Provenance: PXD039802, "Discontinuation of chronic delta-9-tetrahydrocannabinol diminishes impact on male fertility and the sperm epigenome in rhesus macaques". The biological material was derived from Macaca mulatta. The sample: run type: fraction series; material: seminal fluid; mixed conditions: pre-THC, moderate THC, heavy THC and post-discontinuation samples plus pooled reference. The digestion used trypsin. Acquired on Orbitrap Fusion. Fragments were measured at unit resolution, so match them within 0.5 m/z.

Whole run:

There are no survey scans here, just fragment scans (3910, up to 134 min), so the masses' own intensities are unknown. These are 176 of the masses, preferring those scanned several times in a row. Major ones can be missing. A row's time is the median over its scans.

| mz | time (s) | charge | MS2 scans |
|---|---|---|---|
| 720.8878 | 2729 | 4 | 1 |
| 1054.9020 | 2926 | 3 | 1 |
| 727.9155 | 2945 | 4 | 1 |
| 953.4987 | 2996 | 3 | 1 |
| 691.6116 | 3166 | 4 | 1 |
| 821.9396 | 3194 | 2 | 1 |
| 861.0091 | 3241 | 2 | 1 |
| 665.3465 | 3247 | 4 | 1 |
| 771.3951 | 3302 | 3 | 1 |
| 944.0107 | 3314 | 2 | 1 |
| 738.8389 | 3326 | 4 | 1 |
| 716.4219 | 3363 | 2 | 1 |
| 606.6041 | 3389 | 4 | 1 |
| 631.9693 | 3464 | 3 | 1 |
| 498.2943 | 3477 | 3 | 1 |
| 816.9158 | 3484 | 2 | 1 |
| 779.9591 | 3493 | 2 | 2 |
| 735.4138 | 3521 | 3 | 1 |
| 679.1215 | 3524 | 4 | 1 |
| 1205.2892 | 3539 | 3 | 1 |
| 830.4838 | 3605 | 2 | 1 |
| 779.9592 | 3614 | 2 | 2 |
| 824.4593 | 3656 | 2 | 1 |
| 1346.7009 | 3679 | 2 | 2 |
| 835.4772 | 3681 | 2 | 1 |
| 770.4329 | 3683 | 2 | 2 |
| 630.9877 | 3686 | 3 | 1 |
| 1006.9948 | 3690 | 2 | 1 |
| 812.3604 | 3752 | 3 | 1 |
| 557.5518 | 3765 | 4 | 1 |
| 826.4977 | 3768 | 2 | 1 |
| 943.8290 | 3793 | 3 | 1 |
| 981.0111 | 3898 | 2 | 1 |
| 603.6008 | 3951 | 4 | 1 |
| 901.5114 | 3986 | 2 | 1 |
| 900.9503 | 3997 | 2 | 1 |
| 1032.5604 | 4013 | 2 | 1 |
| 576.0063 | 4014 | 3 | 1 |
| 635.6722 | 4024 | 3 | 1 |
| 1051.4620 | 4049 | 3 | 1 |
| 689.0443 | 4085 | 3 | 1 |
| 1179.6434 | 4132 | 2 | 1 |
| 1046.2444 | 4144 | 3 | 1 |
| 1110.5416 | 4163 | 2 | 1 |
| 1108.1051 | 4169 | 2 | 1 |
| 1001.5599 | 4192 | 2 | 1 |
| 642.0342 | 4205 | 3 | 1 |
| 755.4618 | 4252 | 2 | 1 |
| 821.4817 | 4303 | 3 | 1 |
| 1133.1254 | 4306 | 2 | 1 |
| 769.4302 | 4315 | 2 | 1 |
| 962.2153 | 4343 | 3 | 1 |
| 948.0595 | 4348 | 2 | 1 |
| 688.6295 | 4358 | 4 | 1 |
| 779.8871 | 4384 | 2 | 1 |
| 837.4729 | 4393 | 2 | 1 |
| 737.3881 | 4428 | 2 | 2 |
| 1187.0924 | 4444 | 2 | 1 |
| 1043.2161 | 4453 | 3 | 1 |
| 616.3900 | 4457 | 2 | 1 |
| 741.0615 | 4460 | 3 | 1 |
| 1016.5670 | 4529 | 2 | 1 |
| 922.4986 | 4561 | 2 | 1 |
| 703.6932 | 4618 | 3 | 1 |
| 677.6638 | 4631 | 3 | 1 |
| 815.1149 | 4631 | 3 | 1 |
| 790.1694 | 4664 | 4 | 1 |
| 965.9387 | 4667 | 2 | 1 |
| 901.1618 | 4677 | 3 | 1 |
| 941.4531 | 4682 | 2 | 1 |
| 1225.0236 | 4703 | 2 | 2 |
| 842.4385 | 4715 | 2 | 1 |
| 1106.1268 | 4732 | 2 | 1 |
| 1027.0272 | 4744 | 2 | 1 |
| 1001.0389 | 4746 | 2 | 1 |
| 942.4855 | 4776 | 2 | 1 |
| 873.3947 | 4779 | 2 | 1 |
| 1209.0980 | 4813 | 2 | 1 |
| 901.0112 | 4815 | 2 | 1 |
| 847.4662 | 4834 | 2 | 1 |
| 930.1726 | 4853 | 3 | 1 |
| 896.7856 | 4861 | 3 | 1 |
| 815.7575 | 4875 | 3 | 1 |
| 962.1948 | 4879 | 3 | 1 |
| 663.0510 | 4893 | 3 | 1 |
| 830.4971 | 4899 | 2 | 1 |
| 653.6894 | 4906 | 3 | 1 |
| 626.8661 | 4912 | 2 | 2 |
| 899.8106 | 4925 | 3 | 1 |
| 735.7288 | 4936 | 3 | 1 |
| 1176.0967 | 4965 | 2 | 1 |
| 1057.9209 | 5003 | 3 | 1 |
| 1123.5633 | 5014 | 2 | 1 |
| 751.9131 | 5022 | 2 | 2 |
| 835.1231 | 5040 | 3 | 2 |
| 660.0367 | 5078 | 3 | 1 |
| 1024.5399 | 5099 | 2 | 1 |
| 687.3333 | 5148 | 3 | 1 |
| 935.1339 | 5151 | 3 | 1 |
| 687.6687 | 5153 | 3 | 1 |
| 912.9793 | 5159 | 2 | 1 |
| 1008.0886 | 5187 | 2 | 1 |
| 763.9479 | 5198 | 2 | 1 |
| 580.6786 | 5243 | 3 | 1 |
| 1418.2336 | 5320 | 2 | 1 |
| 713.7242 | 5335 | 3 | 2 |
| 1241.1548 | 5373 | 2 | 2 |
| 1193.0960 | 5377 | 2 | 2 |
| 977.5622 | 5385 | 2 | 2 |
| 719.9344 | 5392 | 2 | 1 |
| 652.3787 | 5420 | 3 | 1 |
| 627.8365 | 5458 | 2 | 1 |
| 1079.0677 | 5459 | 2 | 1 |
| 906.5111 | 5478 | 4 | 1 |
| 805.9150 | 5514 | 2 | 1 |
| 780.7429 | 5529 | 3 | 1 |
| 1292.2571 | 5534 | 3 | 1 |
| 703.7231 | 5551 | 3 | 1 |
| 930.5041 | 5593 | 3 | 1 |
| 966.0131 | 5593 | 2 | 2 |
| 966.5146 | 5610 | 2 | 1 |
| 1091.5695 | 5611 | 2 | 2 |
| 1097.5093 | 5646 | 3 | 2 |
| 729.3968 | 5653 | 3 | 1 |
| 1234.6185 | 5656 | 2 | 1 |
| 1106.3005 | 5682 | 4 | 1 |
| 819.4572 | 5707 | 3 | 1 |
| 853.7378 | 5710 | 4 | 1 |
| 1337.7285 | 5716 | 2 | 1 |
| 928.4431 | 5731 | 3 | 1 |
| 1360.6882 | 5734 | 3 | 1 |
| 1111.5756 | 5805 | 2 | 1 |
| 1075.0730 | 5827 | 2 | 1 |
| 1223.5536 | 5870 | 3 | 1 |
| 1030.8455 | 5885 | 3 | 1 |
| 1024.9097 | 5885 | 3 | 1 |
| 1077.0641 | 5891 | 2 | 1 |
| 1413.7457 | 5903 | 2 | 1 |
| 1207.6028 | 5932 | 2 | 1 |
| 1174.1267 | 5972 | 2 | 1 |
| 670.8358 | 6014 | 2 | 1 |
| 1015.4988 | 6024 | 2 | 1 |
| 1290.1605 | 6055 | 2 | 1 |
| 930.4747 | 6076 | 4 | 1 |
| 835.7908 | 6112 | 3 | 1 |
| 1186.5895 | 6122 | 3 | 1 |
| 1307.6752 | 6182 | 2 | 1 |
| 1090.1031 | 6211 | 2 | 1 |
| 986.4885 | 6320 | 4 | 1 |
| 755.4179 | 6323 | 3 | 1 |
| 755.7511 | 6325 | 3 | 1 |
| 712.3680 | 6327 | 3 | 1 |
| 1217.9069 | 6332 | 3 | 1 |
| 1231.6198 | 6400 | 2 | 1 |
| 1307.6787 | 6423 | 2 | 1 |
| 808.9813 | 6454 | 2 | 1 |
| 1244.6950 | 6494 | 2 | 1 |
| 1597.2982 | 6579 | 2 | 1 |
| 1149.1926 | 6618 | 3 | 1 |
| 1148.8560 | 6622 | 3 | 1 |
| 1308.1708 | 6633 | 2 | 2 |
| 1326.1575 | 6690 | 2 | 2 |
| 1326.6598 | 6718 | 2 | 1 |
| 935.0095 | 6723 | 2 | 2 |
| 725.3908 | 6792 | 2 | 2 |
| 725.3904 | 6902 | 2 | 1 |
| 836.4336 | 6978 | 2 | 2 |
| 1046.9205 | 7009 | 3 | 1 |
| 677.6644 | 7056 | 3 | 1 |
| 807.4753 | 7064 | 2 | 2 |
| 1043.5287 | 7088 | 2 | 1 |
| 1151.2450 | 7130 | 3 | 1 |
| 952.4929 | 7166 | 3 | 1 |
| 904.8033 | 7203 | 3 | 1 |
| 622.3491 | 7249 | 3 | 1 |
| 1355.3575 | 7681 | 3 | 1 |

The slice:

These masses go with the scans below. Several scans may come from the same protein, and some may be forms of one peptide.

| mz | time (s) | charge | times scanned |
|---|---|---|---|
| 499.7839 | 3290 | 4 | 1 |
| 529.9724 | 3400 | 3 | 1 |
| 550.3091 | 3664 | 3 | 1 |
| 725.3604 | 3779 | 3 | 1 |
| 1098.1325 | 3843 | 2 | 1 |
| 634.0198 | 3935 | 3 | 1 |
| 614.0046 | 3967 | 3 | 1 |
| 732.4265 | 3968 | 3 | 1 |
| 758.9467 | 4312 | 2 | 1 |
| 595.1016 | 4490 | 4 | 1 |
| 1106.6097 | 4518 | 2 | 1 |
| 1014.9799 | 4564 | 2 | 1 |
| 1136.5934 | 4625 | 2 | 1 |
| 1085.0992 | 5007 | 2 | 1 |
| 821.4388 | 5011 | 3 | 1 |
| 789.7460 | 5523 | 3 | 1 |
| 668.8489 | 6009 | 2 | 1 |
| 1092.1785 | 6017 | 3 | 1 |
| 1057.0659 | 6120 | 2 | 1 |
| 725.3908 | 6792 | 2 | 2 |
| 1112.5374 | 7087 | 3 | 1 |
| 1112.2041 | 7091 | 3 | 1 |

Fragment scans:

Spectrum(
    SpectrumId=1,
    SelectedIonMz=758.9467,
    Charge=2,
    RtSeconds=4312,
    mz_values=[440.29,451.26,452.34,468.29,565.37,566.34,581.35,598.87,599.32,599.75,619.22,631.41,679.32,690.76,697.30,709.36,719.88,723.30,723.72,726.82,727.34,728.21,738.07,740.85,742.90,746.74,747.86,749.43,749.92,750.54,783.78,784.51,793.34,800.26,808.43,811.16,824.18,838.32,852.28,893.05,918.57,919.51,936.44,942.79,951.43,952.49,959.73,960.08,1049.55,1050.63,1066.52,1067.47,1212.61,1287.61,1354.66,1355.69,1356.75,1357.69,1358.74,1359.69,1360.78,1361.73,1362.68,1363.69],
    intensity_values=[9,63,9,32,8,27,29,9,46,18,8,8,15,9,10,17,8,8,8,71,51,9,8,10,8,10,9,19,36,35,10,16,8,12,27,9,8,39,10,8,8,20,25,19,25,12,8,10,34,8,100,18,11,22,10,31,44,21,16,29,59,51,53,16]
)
Proposed peptide: [TMTpro]-YLQELDK[TMTpro] (confident, 99%)
From: Fucosyltransferase (A0A5F7ZJX0)
Assignments: 451.26 [y(1)] | 566.34 [y(2)] | 679.32 [y(3)] | 808.43 [y(4)] | 936.44 [y(5)] | 1049.55 [y(6)] | 468.29 [b(1)] | 581.35 [b(2)] | 709.36 [b(3)] | 838.32 [b(4)] | 951.43 [b(5)] | 1066.52 [b(6)] | 440.29 [a(1)] | 749.92 [precursor-H2O++] | 452.34 [y(1) isotope] | 952.49 [b(5) isotope] | 1050.63 [y(6) isotope] | 1067.47 [b(6) isotope]

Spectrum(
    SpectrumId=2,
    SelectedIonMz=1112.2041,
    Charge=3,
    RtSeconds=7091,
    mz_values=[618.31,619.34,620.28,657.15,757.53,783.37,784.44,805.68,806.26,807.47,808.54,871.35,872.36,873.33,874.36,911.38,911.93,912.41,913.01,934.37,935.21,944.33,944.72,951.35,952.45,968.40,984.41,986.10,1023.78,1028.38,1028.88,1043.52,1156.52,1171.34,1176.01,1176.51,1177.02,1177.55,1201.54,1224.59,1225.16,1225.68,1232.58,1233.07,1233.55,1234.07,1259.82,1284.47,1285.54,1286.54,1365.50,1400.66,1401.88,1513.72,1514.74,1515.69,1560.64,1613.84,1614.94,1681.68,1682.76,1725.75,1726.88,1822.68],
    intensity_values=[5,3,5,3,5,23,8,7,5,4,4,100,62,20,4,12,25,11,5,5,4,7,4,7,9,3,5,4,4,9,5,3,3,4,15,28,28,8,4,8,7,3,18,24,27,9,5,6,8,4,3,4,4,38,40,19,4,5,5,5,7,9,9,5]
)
Proposed peptide: [TMTpro]-DSLYPYLEDIPDPEVNWIPC[Carbamidomethyl]NNPNR (confident, 99%)
From: Pantetheinase (EGK_15340, G7MQC4)
Assignments: 871.35 [y(7)] | 984.41 [y(8)] | 1284.47 [y(10)] | 911.38 [y(15)++] | 620.28 [b(3)] | 783.37 [b(4)] | 1043.52 [b(6)] | 1156.52 [b(7)] | 1285.54 [b(8)] | 1400.66 [b(9)] | 1513.72 [b(10)] | 1725.75 [b(12)] | 1176.51 [b(17)++] | 1233.07 [b(18)++] | 1514.74 [b(23)-H2O++] | 784.44 [b(4) isotope] | 872.36 [y(7) isotope] | 1286.54 [b(8) isotope] | 1726.88 [b(12) isotope]

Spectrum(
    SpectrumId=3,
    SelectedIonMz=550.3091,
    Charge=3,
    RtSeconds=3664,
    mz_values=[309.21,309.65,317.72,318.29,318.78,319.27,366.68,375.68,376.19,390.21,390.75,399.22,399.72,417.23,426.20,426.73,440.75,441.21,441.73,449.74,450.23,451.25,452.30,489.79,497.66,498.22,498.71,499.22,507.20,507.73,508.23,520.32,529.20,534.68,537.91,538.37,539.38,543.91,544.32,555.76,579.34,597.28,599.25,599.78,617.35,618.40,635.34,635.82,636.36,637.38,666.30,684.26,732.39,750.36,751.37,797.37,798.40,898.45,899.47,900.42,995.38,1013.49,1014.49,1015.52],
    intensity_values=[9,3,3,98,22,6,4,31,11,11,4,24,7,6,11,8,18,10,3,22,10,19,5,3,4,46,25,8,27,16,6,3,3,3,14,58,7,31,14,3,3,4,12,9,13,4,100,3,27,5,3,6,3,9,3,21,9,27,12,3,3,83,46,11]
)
Proposed peptide: [TMTpro]-YESLTDPSK[TMTpro] as its M+1 isotope (fairly confident, 90%)
From: Heat shock protein 90 alpha family class A member 1 (HSP90AA1, A0A5F8ARZ4)
Assignments: 451.25 [y(1)] | 538.37 [y(2)] | 635.34 [y(3)] | 318.29 [y(3)++] | 750.36 [y(4)] | 375.68 [y(4)++] | 426.20 [y(5)++] | 597.28 [b(2)] | 684.26 [b(3)] | 797.37 [b(4)] | 399.22 [b(4)++] | 898.45 [b(5)] | 449.74 [b(5)++] | 1013.49 [b(6)] | 507.20 [b(6)++] | 555.76 [b(7)++] | 599.25 [b(8)++] | 520.32 [y(2)-H2O] | 617.35 [y(3)-H2O] | 732.39 [y(4)-H2O] | 417.23 [y(5)-H2O++] | 579.34 [b(2)-H2O] | 666.30 [b(3)-H2O] | 390.21 [b(4)-H2O++] | 440.75 [b(5)-H2O++] | 498.22 [b(6)-H2O++] | 543.91 [precursor-H2O+++] | 452.30 [y(1) isotope] | 539.38 [y(2) isotope] | 751.37 [y(4) isotope] | 798.40 [b(4) isotope] | 899.47 [b(5) isotope] | 1014.49 [b(6) isotope]

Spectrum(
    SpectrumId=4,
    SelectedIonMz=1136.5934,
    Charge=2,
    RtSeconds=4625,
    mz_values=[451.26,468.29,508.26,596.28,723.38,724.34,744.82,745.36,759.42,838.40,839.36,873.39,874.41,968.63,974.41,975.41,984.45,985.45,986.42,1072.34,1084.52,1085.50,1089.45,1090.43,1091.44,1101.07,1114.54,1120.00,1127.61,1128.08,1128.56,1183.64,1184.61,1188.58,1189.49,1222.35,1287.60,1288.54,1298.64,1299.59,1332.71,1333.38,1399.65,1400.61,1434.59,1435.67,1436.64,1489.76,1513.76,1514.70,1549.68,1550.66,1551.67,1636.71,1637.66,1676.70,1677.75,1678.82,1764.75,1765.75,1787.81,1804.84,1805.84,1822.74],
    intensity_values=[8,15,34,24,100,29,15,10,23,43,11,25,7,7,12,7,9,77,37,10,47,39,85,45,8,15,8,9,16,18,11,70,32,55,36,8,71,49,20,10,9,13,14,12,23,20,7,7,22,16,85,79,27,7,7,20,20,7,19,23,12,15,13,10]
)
Proposed peptide: [TMTpro]-YQYNTDVVFDSQGK[TMTpro] (confident, 99%)
From: Pantetheinase (EGK_15340, G7MQC4)
Assignments: 451.26 [y(1)] | 508.26 [y(2)] | 723.38 [y(4)] | 838.40 [y(5)] | 985.45 [y(6)] | 1084.52 [y(7)] | 1183.64 [y(8)] | 1298.64 [y(9)] | 1399.65 [y(10)] | 1513.76 [y(11)] | 1676.70 [y(12)] | 1804.84 [y(13)] | 468.29 [b(1)] | 596.28 [b(2)] | 759.42 [b(3)] | 873.39 [b(4)] | 974.41 [b(5)] | 1089.45 [b(6)] | 1188.58 [b(7)] | 1287.60 [b(8)] | 1434.59 [b(9)] | 1549.68 [b(10)] | 1636.71 [b(11)] | 1764.75 [b(12)] | 968.63 [y(6)-NH3] | 1787.81 [y(13)-NH3] | 1072.34 [b(6)-NH3] | 1127.61 [precursor-H2O++] | 724.34 [y(4) isotope] | 839.36 [y(5) isotope] | 874.41 [b(4) isotope] | 975.41 [b(5) isotope] | 986.42 [y(6) isotope] | 1085.50 [y(7) isotope] | 1090.43 [b(6) isotope] | 1184.61 [y(8) isotope] | 1189.49 [b(7) isotope] | 1288.54 [b(8) isotope] | 1299.59 [y(9) isotope] | 1400.61 [y(10) isotope] | 1435.67 [b(9) isotope] | 1514.70 [y(11) isotope] | 1550.66 [b(10) isotope] | 1637.66 [b(11) isotope] | 1677.75 [y(12) isotope] | 1765.75 [b(12) isotope] | 1805.84 [y(13) isotope]

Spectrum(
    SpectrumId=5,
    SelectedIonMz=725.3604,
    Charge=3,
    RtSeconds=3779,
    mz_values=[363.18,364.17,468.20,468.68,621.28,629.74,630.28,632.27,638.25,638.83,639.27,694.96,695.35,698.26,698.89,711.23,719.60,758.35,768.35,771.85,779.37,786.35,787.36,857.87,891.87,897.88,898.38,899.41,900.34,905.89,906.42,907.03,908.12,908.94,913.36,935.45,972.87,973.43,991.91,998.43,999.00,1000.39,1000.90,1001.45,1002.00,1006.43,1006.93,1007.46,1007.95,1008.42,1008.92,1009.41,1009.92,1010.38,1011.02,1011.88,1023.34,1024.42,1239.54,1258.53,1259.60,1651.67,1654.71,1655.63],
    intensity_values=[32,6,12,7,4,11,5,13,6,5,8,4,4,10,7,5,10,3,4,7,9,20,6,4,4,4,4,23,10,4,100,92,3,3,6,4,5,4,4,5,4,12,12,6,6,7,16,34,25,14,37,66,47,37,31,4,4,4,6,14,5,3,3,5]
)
Proposed peptide: [TMTpro]-SC[Carbamidomethyl]SFIPNERFPGDSTR (confident, 99%)
From: Beta-microseminoprotein (MSMB, P25142)
Assignments: 363.18 [y(3)] | 632.27 [y(6)] | 779.37 [y(7)] | 935.45 [y(8)] | 468.20 [y(8)++] | 638.25 [y(11)++] | 694.96 [y(12)++] | 891.87 [y(15)++] | 639.27 [b(3)] | 786.35 [b(4)] | 899.41 [b(5)] | 1239.54 [b(8)] | 698.26 [b(9)++] | 771.85 [b(10)++] | 906.42 [b(13)++] | 1000.90 [b(15)++] | 1258.53 [y(11)-NH3] | 621.28 [b(3)-H2O] | 758.35 [a(4)] | 629.74 [y(11)-NH3++ or y(11)-H2O++] | 719.60 [precursor-H2O+++] | 787.36 [b(4) isotope] | 900.34 [b(5) isotope] | 1259.60 [y(11)-NH3 isotope]

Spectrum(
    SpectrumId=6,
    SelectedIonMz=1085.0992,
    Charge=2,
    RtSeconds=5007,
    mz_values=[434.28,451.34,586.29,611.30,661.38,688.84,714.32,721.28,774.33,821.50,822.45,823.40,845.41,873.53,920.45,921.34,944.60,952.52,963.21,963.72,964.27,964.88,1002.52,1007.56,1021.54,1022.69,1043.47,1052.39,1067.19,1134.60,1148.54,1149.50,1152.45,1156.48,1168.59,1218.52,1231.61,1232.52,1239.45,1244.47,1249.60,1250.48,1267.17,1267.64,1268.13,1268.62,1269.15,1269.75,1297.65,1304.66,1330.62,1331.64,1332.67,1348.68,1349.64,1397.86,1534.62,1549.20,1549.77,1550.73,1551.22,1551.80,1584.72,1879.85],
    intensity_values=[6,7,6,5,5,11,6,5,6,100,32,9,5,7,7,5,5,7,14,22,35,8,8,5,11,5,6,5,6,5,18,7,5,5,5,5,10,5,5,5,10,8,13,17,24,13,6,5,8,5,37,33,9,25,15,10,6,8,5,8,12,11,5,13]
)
Proposed peptide: [TMTpro]-ELAC[Carbamidomethyl]QEITVPLC[Carbamidomethyl]K[TMTpro] (confident, 99%)
From: Frizzled class receptor 8 (FZD8, F7G2Z5)
Assignments: 451.34 [y(1)] | 611.30 [y(2)] | 821.50 [y(4)] | 920.45 [y(5)] | 1021.54 [y(6)] | 1134.60 [y(7)] | 1551.80 [y(10)] | 1148.54 [b(7)] | 1249.60 [b(8)] | 1348.68 [b(9)] | 1231.61 [b(8)-H2O] | 1330.62 [b(9)-H2O] | 1007.56 [a(6)] | 822.45 [y(4) isotope] | 1022.69 [y(6) isotope] | 1149.50 [b(7) isotope] | 1250.48 [b(8) isotope] | 1331.64 [b(9)-H2O isotope] | 1349.64 [b(9) isotope]

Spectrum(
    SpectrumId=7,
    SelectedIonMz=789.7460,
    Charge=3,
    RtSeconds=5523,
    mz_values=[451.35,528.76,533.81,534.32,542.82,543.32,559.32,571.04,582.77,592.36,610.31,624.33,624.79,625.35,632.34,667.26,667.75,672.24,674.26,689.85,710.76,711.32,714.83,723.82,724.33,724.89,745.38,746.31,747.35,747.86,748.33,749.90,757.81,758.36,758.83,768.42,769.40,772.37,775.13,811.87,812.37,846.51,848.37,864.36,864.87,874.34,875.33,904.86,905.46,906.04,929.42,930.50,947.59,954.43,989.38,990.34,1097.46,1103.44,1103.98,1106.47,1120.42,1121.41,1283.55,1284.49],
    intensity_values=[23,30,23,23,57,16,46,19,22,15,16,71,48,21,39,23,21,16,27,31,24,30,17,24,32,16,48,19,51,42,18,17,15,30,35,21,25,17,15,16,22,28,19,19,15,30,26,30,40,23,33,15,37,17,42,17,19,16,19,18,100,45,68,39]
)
Proposed peptide: [TMTpro]-TILLTTHYMDEADVLGDR (confident, 99%)
From: ABC transporter domain-containing protein (A0A5F8AR55)
Assignments: 559.32 [y(5)] | 674.26 [y(6)] | 874.34 [y(8)] | 989.38 [y(9)] | 1120.42 [y(10)] | 1283.55 [y(11)] | 710.76 [y(12)++] | 632.34 [b(3)] | 846.51 [b(5)] | 947.59 [b(6)] | 542.82 [b(7)++] | 624.33 [b(8)++] | 689.85 [b(9)++] | 747.35 [b(10)++] | 904.86 [b(13)++] | 954.43 [b(14)++] | 1097.46 [b(17)++] | 1103.44 [y(10)-NH3] | 745.38 [y(7) or b(4)] | 811.87 [y(14)++ or b(11)++] | 990.34 [y(9) isotope] | 1121.41 [y(10) isotope] | 1284.49 [y(11) isotope]

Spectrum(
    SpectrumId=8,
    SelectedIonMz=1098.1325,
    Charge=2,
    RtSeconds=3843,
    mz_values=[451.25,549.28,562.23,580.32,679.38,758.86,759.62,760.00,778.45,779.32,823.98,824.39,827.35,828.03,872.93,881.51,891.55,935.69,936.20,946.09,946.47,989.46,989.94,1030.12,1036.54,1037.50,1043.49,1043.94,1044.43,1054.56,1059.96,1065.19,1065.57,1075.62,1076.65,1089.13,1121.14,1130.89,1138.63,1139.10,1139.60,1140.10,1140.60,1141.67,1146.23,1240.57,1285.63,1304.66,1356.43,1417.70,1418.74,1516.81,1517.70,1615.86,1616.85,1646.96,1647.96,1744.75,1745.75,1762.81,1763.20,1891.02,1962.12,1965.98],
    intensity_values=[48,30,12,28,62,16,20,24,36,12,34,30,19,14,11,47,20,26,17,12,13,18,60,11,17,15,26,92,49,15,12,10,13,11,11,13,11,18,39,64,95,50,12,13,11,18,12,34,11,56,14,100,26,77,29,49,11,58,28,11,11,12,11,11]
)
Proposed peptide: [TMTpro]-EDC[Carbamidomethyl]K[TMTpro]YIVVEK[TMTpro] (confident, 99%)
From: Beta-microseminoprotein (MSMB, P25142)
Assignments: 451.25 [y(1)] | 580.32 [y(2)] | 679.38 [y(3)] | 778.45 [y(4)] | 891.55 [y(5)] | 1054.56 [y(6)] | 1646.96 [y(8)] | 823.98 [y(8)++] | 881.51 [y(9)++] | 549.28 [b(2)] | 1141.67 [b(4)] | 1304.66 [b(5)] | 1417.70 [b(6)] | 1516.81 [b(7)] | 758.86 [b(7)++] | 1615.86 [b(8)] | 562.23 [y(2)-H2O] | 1036.54 [y(6)-H2O] | 1089.13 [precursor-H2O++] | 779.32 [y(4) isotope] | 1418.74 [b(6) isotope] | 1517.70 [b(7) isotope] | 1616.85 [b(8) isotope] | 1647.96 [y(8) isotope]

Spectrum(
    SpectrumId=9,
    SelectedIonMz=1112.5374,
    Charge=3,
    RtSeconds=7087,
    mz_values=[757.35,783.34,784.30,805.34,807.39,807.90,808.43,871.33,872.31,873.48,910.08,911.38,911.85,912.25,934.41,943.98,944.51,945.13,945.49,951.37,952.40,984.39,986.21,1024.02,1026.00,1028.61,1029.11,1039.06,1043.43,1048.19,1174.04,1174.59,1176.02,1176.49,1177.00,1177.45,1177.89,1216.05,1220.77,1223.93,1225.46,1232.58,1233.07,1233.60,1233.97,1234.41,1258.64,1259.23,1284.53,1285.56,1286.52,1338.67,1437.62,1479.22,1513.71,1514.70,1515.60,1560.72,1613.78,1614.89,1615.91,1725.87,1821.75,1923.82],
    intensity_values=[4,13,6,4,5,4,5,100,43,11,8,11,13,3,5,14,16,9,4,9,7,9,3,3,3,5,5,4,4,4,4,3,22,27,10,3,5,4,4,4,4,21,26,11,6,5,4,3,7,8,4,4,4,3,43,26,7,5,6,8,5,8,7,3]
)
Proposed peptide: [TMTpro]-DSLYPYLEDIPDPEVNWIPC[Carbamidomethyl]NNPNR as its M+1 isotope (fairly confident, 85%)
From: Pantetheinase (EGK_15340, G7MQC4)
Assignments: 871.33 [y(7)] | 984.39 [y(8)] | 1284.53 [y(10)] | 805.34 [y(13)++] | 1821.75 [y(15)] | 911.38 [y(15)++] | 783.34 [b(4)] | 1043.43 [b(6)] | 1285.56 [b(8)] | 1513.71 [b(10)] | 1725.87 [b(12)] | 1176.49 [b(17)++] | 1233.07 [b(18)++] | 784.30 [b(4) isotope] | 872.31 [y(7) isotope] | 1286.52 [b(8) isotope] | 1514.70 [b(10) isotope]

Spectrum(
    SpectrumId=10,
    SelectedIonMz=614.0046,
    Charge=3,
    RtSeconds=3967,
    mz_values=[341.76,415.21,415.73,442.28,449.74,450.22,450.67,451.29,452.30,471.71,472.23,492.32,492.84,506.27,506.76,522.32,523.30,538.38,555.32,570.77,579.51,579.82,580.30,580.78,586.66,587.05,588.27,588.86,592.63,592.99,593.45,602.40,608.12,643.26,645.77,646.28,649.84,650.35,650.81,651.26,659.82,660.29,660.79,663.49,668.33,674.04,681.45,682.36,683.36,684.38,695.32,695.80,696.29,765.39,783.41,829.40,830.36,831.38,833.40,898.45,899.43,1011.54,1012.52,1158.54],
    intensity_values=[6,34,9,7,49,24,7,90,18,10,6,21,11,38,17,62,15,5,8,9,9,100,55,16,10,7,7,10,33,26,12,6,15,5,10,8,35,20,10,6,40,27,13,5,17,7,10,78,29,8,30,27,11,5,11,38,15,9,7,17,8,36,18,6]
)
Proposed peptide: [TMTpro]-HILDDIM[Oxidation]C[Carbamidomethyl]AK[TMTpro] (confident, 99%)
From: Lysozyme E (SPACA5, F7FWH5)
Assignments: 451.29 [y(1)] | 522.32 [y(2)] | 682.36 [y(3)] | 341.76 [y(3)++] | 829.40 [y(4)] | 415.21 [y(4)++] | 471.71 [y(5)++] | 586.66 [y(7)++] | 643.26 [y(8)++] | 442.28 [b(1)] | 555.32 [b(2)] | 668.33 [b(3)] | 783.41 [b(4)] | 898.45 [b(5)] | 449.74 [b(5)++] | 1011.54 [b(6)] | 506.27 [b(6)++] | 1158.54 [b(7)] | 579.82 [b(7)++] | 659.82 [b(8)++] | 695.32 [b(9)++] | 650.35 [b(3)-H2O] | 765.39 [b(4)-H2O] | 570.77 [b(7)-H2O++] | 608.12 [precursor-H2O+++] | 452.30 [y(1) isotope] | 523.30 [y(2) isotope] | 683.36 [y(3) isotope] | 830.36 [y(4) isotope] | 899.43 [b(5) isotope] | 1012.52 [b(6) isotope]

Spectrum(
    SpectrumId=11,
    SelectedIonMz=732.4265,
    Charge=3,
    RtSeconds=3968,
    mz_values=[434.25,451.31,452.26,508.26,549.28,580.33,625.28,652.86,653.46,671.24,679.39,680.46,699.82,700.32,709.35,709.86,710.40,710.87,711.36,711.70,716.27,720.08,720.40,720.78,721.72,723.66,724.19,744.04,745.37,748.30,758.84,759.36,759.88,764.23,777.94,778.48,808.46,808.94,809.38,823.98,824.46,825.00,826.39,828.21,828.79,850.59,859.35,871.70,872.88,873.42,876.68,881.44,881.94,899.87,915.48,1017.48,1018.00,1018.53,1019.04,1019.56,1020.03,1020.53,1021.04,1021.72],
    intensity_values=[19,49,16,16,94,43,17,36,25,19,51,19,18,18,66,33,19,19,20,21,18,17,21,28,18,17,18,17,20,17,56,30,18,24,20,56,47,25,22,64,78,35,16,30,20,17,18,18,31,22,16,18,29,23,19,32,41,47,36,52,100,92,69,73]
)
Same neutral mass as scan 8, at another charge, but 2 min later. Recurring here: that scan's b(2), b(7)++, y(1), y(2), y(3), y(4), y(8)++ and y(9)++.
Proposed peptide: [TMTpro]-EDC[Carbamidomethyl]K[TMTpro]YIVVEK[TMTpro] (confident, 99%)
From: Beta-microseminoprotein (MSMB, P25142)
Assignments: 451.31 [y(1)] | 580.33 [y(2)] | 679.39 [y(3)] | 778.48 [y(4)] | 744.04 [y(7)++] | 824.46 [y(8)++] | 881.44 [y(9)++] | 434.25 [b(1)] | 549.28 [b(2)] | 652.86 [b(5)++] | 709.86 [b(6)++] | 758.84 [b(7)++] | 808.46 [b(8)++] | 872.88 [b(9)++] | 452.26 [y(1) isotope] | 680.46 [y(3) isotope]

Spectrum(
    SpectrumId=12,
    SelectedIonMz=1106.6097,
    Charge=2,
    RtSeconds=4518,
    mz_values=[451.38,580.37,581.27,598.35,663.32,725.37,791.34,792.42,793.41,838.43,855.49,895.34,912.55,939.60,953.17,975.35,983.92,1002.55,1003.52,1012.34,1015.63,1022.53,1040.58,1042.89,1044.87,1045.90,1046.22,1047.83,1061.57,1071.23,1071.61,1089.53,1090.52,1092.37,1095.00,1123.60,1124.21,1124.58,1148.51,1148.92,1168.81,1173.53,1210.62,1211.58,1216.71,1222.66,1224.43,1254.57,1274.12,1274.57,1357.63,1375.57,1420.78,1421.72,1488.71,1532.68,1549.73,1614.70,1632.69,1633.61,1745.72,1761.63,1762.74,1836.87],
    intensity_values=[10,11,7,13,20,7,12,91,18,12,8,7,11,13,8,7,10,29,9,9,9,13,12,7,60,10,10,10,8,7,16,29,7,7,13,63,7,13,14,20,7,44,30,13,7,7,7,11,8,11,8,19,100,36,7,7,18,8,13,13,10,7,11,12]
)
Proposed peptide: [TMTpro]-ASSIEPLSPGNQEFK[TMTpro] (confident, 99%)
From: Pantetheinase (EGK_15340, G7MQC4)
Assignments: 451.38 [y(1)] | 598.35 [y(2)] | 855.49 [y(4)] | 1123.60 [y(7)] | 1210.62 [y(8)] | 1420.78 [y(10)] | 1549.73 [y(11)] | 1836.87 [y(14)] | 663.32 [b(4)] | 792.42 [b(5)] | 1002.55 [b(7)] | 1089.53 [b(8)] | 1357.63 [b(11)] | 1614.70 [b(13)] | 580.37 [y(2)-H2O] | 838.43 [y(4)-NH3] | 1532.68 [y(11)-NH3] | 1071.61 [b(8)-H2O] | 1168.81 [b(9)-H2O] | 1061.57 [a(8)] | 793.41 [b(5) isotope] | 1003.52 [b(7) isotope] | 1090.52 [b(8) isotope] | 1211.58 [y(8) isotope] | 1421.72 [y(10) isotope]

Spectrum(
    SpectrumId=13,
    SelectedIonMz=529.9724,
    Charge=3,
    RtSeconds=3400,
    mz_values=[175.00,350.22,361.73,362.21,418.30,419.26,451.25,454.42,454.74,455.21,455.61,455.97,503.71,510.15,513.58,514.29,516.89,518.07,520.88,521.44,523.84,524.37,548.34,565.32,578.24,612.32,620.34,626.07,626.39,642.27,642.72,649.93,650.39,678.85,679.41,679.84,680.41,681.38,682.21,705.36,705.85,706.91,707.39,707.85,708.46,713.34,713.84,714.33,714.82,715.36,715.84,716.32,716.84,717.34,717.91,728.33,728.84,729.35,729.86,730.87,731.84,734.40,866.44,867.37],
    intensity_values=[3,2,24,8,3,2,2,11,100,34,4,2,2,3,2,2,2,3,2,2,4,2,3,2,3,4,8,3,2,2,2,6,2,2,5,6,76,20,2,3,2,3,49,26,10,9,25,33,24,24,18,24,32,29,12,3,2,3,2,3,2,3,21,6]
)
Proposed peptide: [TMTpro]-LFDADK[TMTpro]DR (confident, 99%)
From: Glucose-6-phosphate isomerase (GPI, A0A1D5Q5F5)
Assignments: 175.00 [y(1)] | 361.73 [y(3)++] | 454.74 [y(5)++] | 418.30 [b(1)] | 680.41 [b(3)] | 866.44 [b(5)] | 649.93 [b(6)++] | 707.39 [b(7)++] | 681.38 [b(3) isotope] | 867.37 [b(5) isotope]

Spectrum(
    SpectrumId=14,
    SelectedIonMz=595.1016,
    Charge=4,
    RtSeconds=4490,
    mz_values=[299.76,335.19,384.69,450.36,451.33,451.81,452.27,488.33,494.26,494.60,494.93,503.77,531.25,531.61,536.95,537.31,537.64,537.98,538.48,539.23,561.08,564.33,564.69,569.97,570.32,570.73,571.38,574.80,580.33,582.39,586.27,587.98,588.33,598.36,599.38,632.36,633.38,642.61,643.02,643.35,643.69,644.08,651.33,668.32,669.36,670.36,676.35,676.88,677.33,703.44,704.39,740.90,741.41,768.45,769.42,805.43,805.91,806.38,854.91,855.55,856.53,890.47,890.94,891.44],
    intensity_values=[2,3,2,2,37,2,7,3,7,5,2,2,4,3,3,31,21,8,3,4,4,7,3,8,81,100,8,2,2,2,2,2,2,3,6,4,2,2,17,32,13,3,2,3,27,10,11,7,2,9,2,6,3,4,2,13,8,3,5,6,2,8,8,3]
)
Proposed peptide: [TMTpro]-DVIATDK[TMTpro]EEVAFK[TMTpro] (confident, 99%)
From: Malate dehydrogenase (MDH1, A0A1D5R251)
Assignments: 451.33 [y(1)] | 598.36 [y(2)] | 669.36 [y(3)] | 768.45 [y(4)] | 632.36 [b(3)] | 703.44 [b(4)] | 676.35 [b(7)++] | 740.90 [b(8)++] | 805.43 [b(9)++] | 890.94 [b(11)++] | 580.33 [y(2)-H2O] | 633.38 [b(3) isotope] | 670.36 [y(3) isotope] | 704.39 [b(4) isotope] | 769.42 [y(4) isotope]

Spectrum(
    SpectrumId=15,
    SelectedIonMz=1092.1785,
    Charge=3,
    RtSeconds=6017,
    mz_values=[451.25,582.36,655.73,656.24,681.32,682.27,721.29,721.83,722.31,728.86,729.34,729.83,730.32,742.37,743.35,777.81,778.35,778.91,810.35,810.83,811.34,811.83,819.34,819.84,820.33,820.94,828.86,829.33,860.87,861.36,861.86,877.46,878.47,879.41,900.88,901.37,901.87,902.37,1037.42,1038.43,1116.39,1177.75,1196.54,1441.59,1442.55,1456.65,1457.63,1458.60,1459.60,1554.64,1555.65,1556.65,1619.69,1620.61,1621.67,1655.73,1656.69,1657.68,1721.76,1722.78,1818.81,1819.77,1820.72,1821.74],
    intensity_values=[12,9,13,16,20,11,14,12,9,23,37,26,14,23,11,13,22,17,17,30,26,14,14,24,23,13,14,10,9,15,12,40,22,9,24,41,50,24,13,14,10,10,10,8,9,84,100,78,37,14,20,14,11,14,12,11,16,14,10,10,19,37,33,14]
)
Proposed peptide: [TMTpro]-DFNPVC[Carbamidomethyl]GTDMITYPNEC[Carbamidomethyl]TLC[Carbamidomethyl]MK[TMTpro] (confident, 99%)
From: Serine peptidase inhibitor, Kazal type 2 (SPINK2, A0A5F8AE39)
Assignments: 451.25 [y(1)] | 582.36 [y(2)] | 742.37 [y(3)] | 1116.39 [y(6)] | 1456.65 [y(9)] | 729.34 [y(9)++] | 1619.69 [y(10)] | 810.83 [y(10)++] | 861.36 [y(11)++] | 681.32 [b(3)] | 778.35 [b(4)] | 877.46 [b(5)] | 1037.42 [b(6)] | 1441.59 [b(10)] | 1554.64 [b(11)] | 777.81 [b(11)++] | 1655.73 [b(12)] | 828.86 [b(12)++] | 1818.81 [b(13)] | 819.34 [b(12)-H2O++] | 901.37 [b(13)-H2O++] | 682.27 [b(3) isotope] | 743.35 [y(3) isotope] | 878.47 [b(5) isotope] | 1442.55 [b(10) isotope] | 1620.61 [y(10) isotope]

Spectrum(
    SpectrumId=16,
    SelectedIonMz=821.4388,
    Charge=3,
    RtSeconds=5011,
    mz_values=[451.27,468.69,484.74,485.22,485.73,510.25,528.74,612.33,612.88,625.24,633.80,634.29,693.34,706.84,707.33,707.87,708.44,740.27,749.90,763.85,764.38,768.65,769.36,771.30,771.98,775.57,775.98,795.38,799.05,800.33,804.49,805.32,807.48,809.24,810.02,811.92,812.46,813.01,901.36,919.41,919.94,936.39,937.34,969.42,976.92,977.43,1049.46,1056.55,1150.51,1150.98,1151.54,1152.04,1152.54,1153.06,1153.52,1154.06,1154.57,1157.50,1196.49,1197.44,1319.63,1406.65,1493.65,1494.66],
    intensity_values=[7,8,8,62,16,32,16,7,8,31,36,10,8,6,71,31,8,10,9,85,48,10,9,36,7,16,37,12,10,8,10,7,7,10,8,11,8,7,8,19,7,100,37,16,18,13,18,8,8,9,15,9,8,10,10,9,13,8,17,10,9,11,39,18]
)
Proposed peptide: [TMTpro]-RPAPQDSPIFLPVDDTSFR (confident, 99%)
From: Fatty acid synthase (FASN, F6PYE7)
Assignments: 510.25 [y(4)] | 625.24 [y(5)] | 740.27 [y(6)] | 936.39 [y(8)] | 468.69 [y(8)++] | 1049.46 [y(9)] | 1196.49 [y(10)] | 1406.65 [y(12)] | 1493.65 [y(13)] | 969.42 [b(6)] | 485.22 [b(6)++] | 1056.55 [b(7)] | 528.74 [b(7)++] | 1153.52 [b(8)] | 633.80 [b(9)++] | 707.33 [b(10)++] | 763.85 [b(11)++] | 812.46 [b(12)++] | 919.94 [b(14)++] | 976.92 [b(15)++] | 612.33 [b(3)-NH3] | 937.34 [y(8) isotope] | 1197.44 [y(10) isotope] | 1494.66 [y(13) isotope]

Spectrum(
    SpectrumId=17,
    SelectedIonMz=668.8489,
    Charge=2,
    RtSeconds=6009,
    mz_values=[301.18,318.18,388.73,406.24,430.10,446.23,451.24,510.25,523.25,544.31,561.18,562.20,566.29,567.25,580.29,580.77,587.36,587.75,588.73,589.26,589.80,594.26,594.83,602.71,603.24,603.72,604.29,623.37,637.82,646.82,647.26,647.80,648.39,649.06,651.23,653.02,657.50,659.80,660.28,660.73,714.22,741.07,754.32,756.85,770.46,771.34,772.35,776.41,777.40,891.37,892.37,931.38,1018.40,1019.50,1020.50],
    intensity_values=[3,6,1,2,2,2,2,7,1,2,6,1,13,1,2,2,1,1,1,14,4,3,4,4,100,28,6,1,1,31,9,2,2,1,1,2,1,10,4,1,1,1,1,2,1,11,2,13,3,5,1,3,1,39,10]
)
Proposed peptide: [TMTpro]-TC[Carbamidomethyl]PIDQWI (confident, 99%)
From: Beta-microseminoprotein (MSMB, P25142)
Assignments: 318.18 [y(2)] | 446.23 [y(3)] | 561.18 [y(4)] | 771.34 [y(6)] | 931.38 [y(7)] | 566.29 [b(2)] | 776.41 [b(4)] | 891.37 [b(5)] | 1019.50 [b(6)] | 301.18 [y(2)-NH3] | 659.80 [precursor-H2O++] | 562.20 [y(4) isotope] | 567.25 [b(2) isotope] | 772.35 [y(6) isotope] | 777.40 [b(4) isotope] | 892.37 [b(5) isotope] | 1020.50 [b(6) isotope]

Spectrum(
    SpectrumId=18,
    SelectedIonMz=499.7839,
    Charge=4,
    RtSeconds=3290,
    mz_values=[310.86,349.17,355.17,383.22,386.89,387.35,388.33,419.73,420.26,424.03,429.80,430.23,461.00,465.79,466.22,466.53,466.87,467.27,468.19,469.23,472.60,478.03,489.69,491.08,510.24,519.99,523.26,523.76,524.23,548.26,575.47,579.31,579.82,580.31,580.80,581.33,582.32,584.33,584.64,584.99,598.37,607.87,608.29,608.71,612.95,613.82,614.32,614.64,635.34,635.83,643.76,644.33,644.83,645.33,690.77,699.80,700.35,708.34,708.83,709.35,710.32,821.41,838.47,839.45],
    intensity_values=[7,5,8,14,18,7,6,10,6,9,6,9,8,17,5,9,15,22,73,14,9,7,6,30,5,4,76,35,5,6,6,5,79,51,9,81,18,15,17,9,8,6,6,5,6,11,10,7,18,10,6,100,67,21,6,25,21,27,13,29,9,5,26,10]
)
Relative to scan 1, this peptide measures about 479.23 Da heavier. Recurring here: that scan's b(1), b(2), b(3) and b(4).
Proposed peptide: [TMTpro]-YLQELDK[TMTpro]DHAR (confident, 99%)
From: Fucosyltransferase (A0A5F7ZJX0)
Assignments: 383.22 [y(3)] | 465.79 [y(5)++] | 523.26 [y(6)++] | 579.82 [y(7)++] | 644.33 [y(8)++] | 708.34 [y(9)++] | 468.19 [b(1)] | 581.33 [b(2)] | 709.35 [b(3)] | 838.47 [b(4)] | 821.41 [b(4)-NH3] | 469.23 [b(1) isotope] | 582.32 [b(2) isotope] | 710.32 [b(3) isotope] | 839.45 [b(4) isotope]

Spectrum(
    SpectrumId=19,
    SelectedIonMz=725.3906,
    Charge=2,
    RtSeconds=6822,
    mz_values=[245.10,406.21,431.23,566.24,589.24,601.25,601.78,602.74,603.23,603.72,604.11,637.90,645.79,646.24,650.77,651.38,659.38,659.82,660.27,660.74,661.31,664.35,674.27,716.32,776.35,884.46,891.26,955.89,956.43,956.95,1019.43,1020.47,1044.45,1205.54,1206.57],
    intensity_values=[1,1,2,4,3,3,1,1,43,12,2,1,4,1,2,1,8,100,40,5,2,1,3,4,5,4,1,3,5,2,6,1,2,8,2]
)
Compared with scan 17, this peptide measures about 113.08 Da heavier. The peaks in common include scan 17's b(2), b(4) and b(6). Shifted by that mass: scan 17's y(2) to 431.23 (y(3) here), y(4) to 674.27 (y(5) here), y(6) to 884.46 (y(7) here).
Proposed peptide: [TMTpro]-TC[Carbamidomethyl]PIDQWIL (fairly confident, 90%)
From: Beta-microseminoprotein (MSMB, P25142)
Assignments: 245.10 [y(2)] | 431.23 [y(3)] | 674.27 [y(5)] | 884.46 [y(7)] | 406.21 [b(1)] | 566.24 [b(2)] | 776.35 [b(4)] | 1019.43 [b(6)] | 1205.54 [b(7)] | 716.32 [precursor-H2O++] | 1020.47 [b(6) isotope] | 1206.57 [b(7) isotope]

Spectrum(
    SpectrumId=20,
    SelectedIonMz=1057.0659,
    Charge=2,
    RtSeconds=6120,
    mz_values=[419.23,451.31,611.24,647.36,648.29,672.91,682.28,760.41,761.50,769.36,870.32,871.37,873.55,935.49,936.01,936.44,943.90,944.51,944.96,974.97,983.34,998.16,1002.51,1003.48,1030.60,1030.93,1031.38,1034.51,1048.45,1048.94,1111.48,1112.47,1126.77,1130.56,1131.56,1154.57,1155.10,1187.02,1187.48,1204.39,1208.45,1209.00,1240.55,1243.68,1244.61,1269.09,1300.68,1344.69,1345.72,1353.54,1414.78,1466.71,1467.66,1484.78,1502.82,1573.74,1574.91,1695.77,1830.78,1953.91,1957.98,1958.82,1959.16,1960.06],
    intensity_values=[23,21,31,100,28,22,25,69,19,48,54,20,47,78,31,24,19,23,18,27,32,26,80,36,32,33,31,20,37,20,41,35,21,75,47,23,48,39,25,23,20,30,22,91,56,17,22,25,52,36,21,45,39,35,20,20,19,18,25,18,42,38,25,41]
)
Proposed peptide: [TMTpro]-NLDILEGAITSAAQQGAH (confident, 99%)
From: Pantetheinase (EGK_15340, G7MQC4)
Assignments: 611.24 [y(6)] | 682.28 [y(7)] | 769.36 [y(8)] | 870.32 [y(9)] | 983.34 [y(10)] | 1111.48 [y(12)] | 1240.55 [y(13)] | 1353.54 [y(14)] | 1466.71 [y(15)] | 419.23 [b(1)] | 647.36 [b(3)] | 760.41 [b(4)] | 873.55 [b(5)] | 1002.51 [b(6)] | 1130.56 [b(8)] | 1243.68 [b(9)] | 1344.69 [b(10)] | 1502.82 [b(12)] | 1573.74 [b(13)] | 1957.98 [b(17)] | 1414.78 [b(11)-NH3] | 1484.78 [b(12)-H2O] | 648.29 [b(3) isotope] | 761.50 [b(4) isotope] | 871.37 [y(9) isotope] | 1003.48 [b(6) isotope] | 1112.47 [y(12) isotope] | 1131.56 [b(8) isotope] | 1244.61 [b(9) isotope] | 1467.66 [y(15) isotope] | 1574.91 [b(13) isotope] | 1958.82 [b(17) isotope]

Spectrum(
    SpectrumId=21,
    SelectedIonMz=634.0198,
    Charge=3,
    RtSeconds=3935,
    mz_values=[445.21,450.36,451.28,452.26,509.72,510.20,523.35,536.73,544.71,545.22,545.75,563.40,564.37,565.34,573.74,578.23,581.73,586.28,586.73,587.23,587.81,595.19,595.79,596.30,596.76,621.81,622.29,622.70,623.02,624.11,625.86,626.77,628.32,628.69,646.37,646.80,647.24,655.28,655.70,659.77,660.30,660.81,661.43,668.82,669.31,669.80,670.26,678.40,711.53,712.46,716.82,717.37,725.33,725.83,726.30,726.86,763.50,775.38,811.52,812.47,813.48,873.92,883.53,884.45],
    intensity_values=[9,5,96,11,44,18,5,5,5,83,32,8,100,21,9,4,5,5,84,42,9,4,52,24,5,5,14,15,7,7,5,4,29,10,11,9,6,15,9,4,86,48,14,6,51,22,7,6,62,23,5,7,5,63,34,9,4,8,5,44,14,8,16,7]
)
Proposed peptide: no confident match

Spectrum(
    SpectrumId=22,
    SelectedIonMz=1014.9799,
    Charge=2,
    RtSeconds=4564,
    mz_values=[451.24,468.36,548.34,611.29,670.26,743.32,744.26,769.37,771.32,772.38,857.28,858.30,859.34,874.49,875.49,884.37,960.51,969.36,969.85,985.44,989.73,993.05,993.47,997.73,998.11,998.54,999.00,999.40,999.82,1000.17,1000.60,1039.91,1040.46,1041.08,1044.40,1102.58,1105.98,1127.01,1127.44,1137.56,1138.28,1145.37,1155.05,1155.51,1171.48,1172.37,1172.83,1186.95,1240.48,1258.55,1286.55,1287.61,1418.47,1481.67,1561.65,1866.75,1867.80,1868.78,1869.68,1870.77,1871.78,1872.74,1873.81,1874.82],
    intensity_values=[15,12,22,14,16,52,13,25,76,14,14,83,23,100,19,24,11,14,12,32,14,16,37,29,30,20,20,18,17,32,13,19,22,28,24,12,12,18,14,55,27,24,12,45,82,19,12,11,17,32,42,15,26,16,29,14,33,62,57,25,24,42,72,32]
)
Proposed peptide: [TMTpro]-YC[Carbamidomethyl]DDWTIC[Carbamidomethyl]C[Carbamidomethyl]K[TMTpro] (confident, 99%)
From: Beta-defensin (EGK_18674, G7N0G8)
Assignments: 451.24 [y(1)] | 611.29 [y(2)] | 771.32 [y(3)] | 884.37 [y(4)] | 985.44 [y(5)] | 1171.48 [y(6)] | 1286.55 [y(7)] | 1561.65 [y(9)] | 468.36 [b(1)] | 743.32 [b(3)] | 858.30 [b(4)] | 1044.40 [b(5)] | 1145.37 [b(6)] | 1258.55 [b(7)] | 1418.47 [b(8)] | 1127.44 [b(6)-H2O] | 1240.48 [b(7)-H2O] | 744.26 [b(3) isotope] | 772.38 [y(3) isotope] | 859.34 [b(4) isotope] | 1172.37 [y(6) isotope] | 1287.61 [y(7) isotope]

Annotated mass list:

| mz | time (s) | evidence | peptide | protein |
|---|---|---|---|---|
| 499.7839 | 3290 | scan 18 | [TMTpro]-YLQELDK[TMTpro]DHAR | Fucosyltransferase (A0A5F7ZJX0) |
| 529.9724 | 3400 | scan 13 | [TMTpro]-LFDADK[TMTpro]DR | GPI |
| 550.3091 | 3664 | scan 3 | [TMTpro]-YESLTDPSK[TMTpro] as its M+1 isotope | HSP90AA1 |
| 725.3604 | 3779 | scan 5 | [TMTpro]-SC[Carbamidomethyl]SFIPNERFPGDSTR | MSMB |
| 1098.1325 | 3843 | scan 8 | [TMTpro]-EDC[Carbamidomethyl]K[TMTpro]YIVVEK[TMTpro] | MSMB |
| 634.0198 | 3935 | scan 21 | unknown | - |
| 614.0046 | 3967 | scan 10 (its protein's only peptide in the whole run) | [TMTpro]-HILDDIM[Oxidation]C[Carbamidomethyl]AK[TMTpro] | SPACA5 (rests on one peptide) |
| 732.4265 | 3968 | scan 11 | [TMTpro]-EDC[Carbamidomethyl]K[TMTpro]YIVVEK[TMTpro] | MSMB |
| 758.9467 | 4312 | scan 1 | [TMTpro]-YLQELDK[TMTpro] | Fucosyltransferase (A0A5F7ZJX0) |
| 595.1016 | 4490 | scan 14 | [TMTpro]-DVIATDK[TMTpro]EEVAFK[TMTpro] | MDH1 |
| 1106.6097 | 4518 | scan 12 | [TMTpro]-ASSIEPLSPGNQEFK[TMTpro] | Pantetheinase (G7MQC4) |
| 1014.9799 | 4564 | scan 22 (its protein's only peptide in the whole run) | [TMTpro]-YC[Carbamidomethyl]DDWTIC[Carbamidomethyl]C[Carbamidomethyl]K[TMTpro] | Beta-defensin (G7N0G8) (rests on one peptide) |
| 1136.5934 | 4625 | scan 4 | [TMTpro]-YQYNTDVVFDSQGK[TMTpro] | Pantetheinase (G7MQC4) |
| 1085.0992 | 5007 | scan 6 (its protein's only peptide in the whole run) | [TMTpro]-ELAC[Carbamidomethyl]QEITVPLC[Carbamidomethyl]K[TMTpro] | FZD8 (rests on one peptide) |
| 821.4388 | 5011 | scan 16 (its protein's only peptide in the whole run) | [TMTpro]-RPAPQDSPIFLPVDDTSFR | FASN (rests on one peptide) |
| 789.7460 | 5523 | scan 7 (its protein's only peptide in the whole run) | [TMTpro]-TILLTTHYMDEADVLGDR | ABC transporter domain-containing protein (A0A5F8AR55) (rests on one peptide) |
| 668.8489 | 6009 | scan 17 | [TMTpro]-TC[Carbamidomethyl]PIDQWI | MSMB |
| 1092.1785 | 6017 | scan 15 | [TMTpro]-DFNPVC[Carbamidomethyl]GTDMITYPNEC[Carbamidomethyl]TLC[Carbamidomethyl]MK[TMTpro] | SPINK2 |
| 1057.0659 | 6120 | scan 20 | [TMTpro]-NLDILEGAITSAAQQGAH | Pantetheinase (G7MQC4) |
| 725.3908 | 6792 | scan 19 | [TMTpro]-TC[Carbamidomethyl]PIDQWIL | MSMB |
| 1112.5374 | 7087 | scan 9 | [TMTpro]-DSLYPYLEDIPDPEVNWIPC[Carbamidomethyl]NNPNR as its M+1 isotope | Pantetheinase (G7MQC4) |
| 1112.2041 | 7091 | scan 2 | [TMTpro]-DSLYPYLEDIPDPEVNWIPC[Carbamidomethyl]NNPNR | Pantetheinase (G7MQC4) |

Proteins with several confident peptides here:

- Scans 1 and 18: 2 peptides of Fucosyltransferase (A0A5F7ZJX0). These scans cover residues 318-328 of its 374 residues.
- Scans 2, 4, 9, 12 and 20: 4 peptides of Pantetheinase (EGK_15340, G7MQC4). These scans cover residues 56-73, 90-114, 158-171 and 320-334 of its 513 residues.
- Scans 5, 8, 11, 17 and 19: 4 peptides of Beta-microseminoprotein (MSMB, P25142). These scans cover residues 21-36, 91-100 and 106-114 of its 114 residues.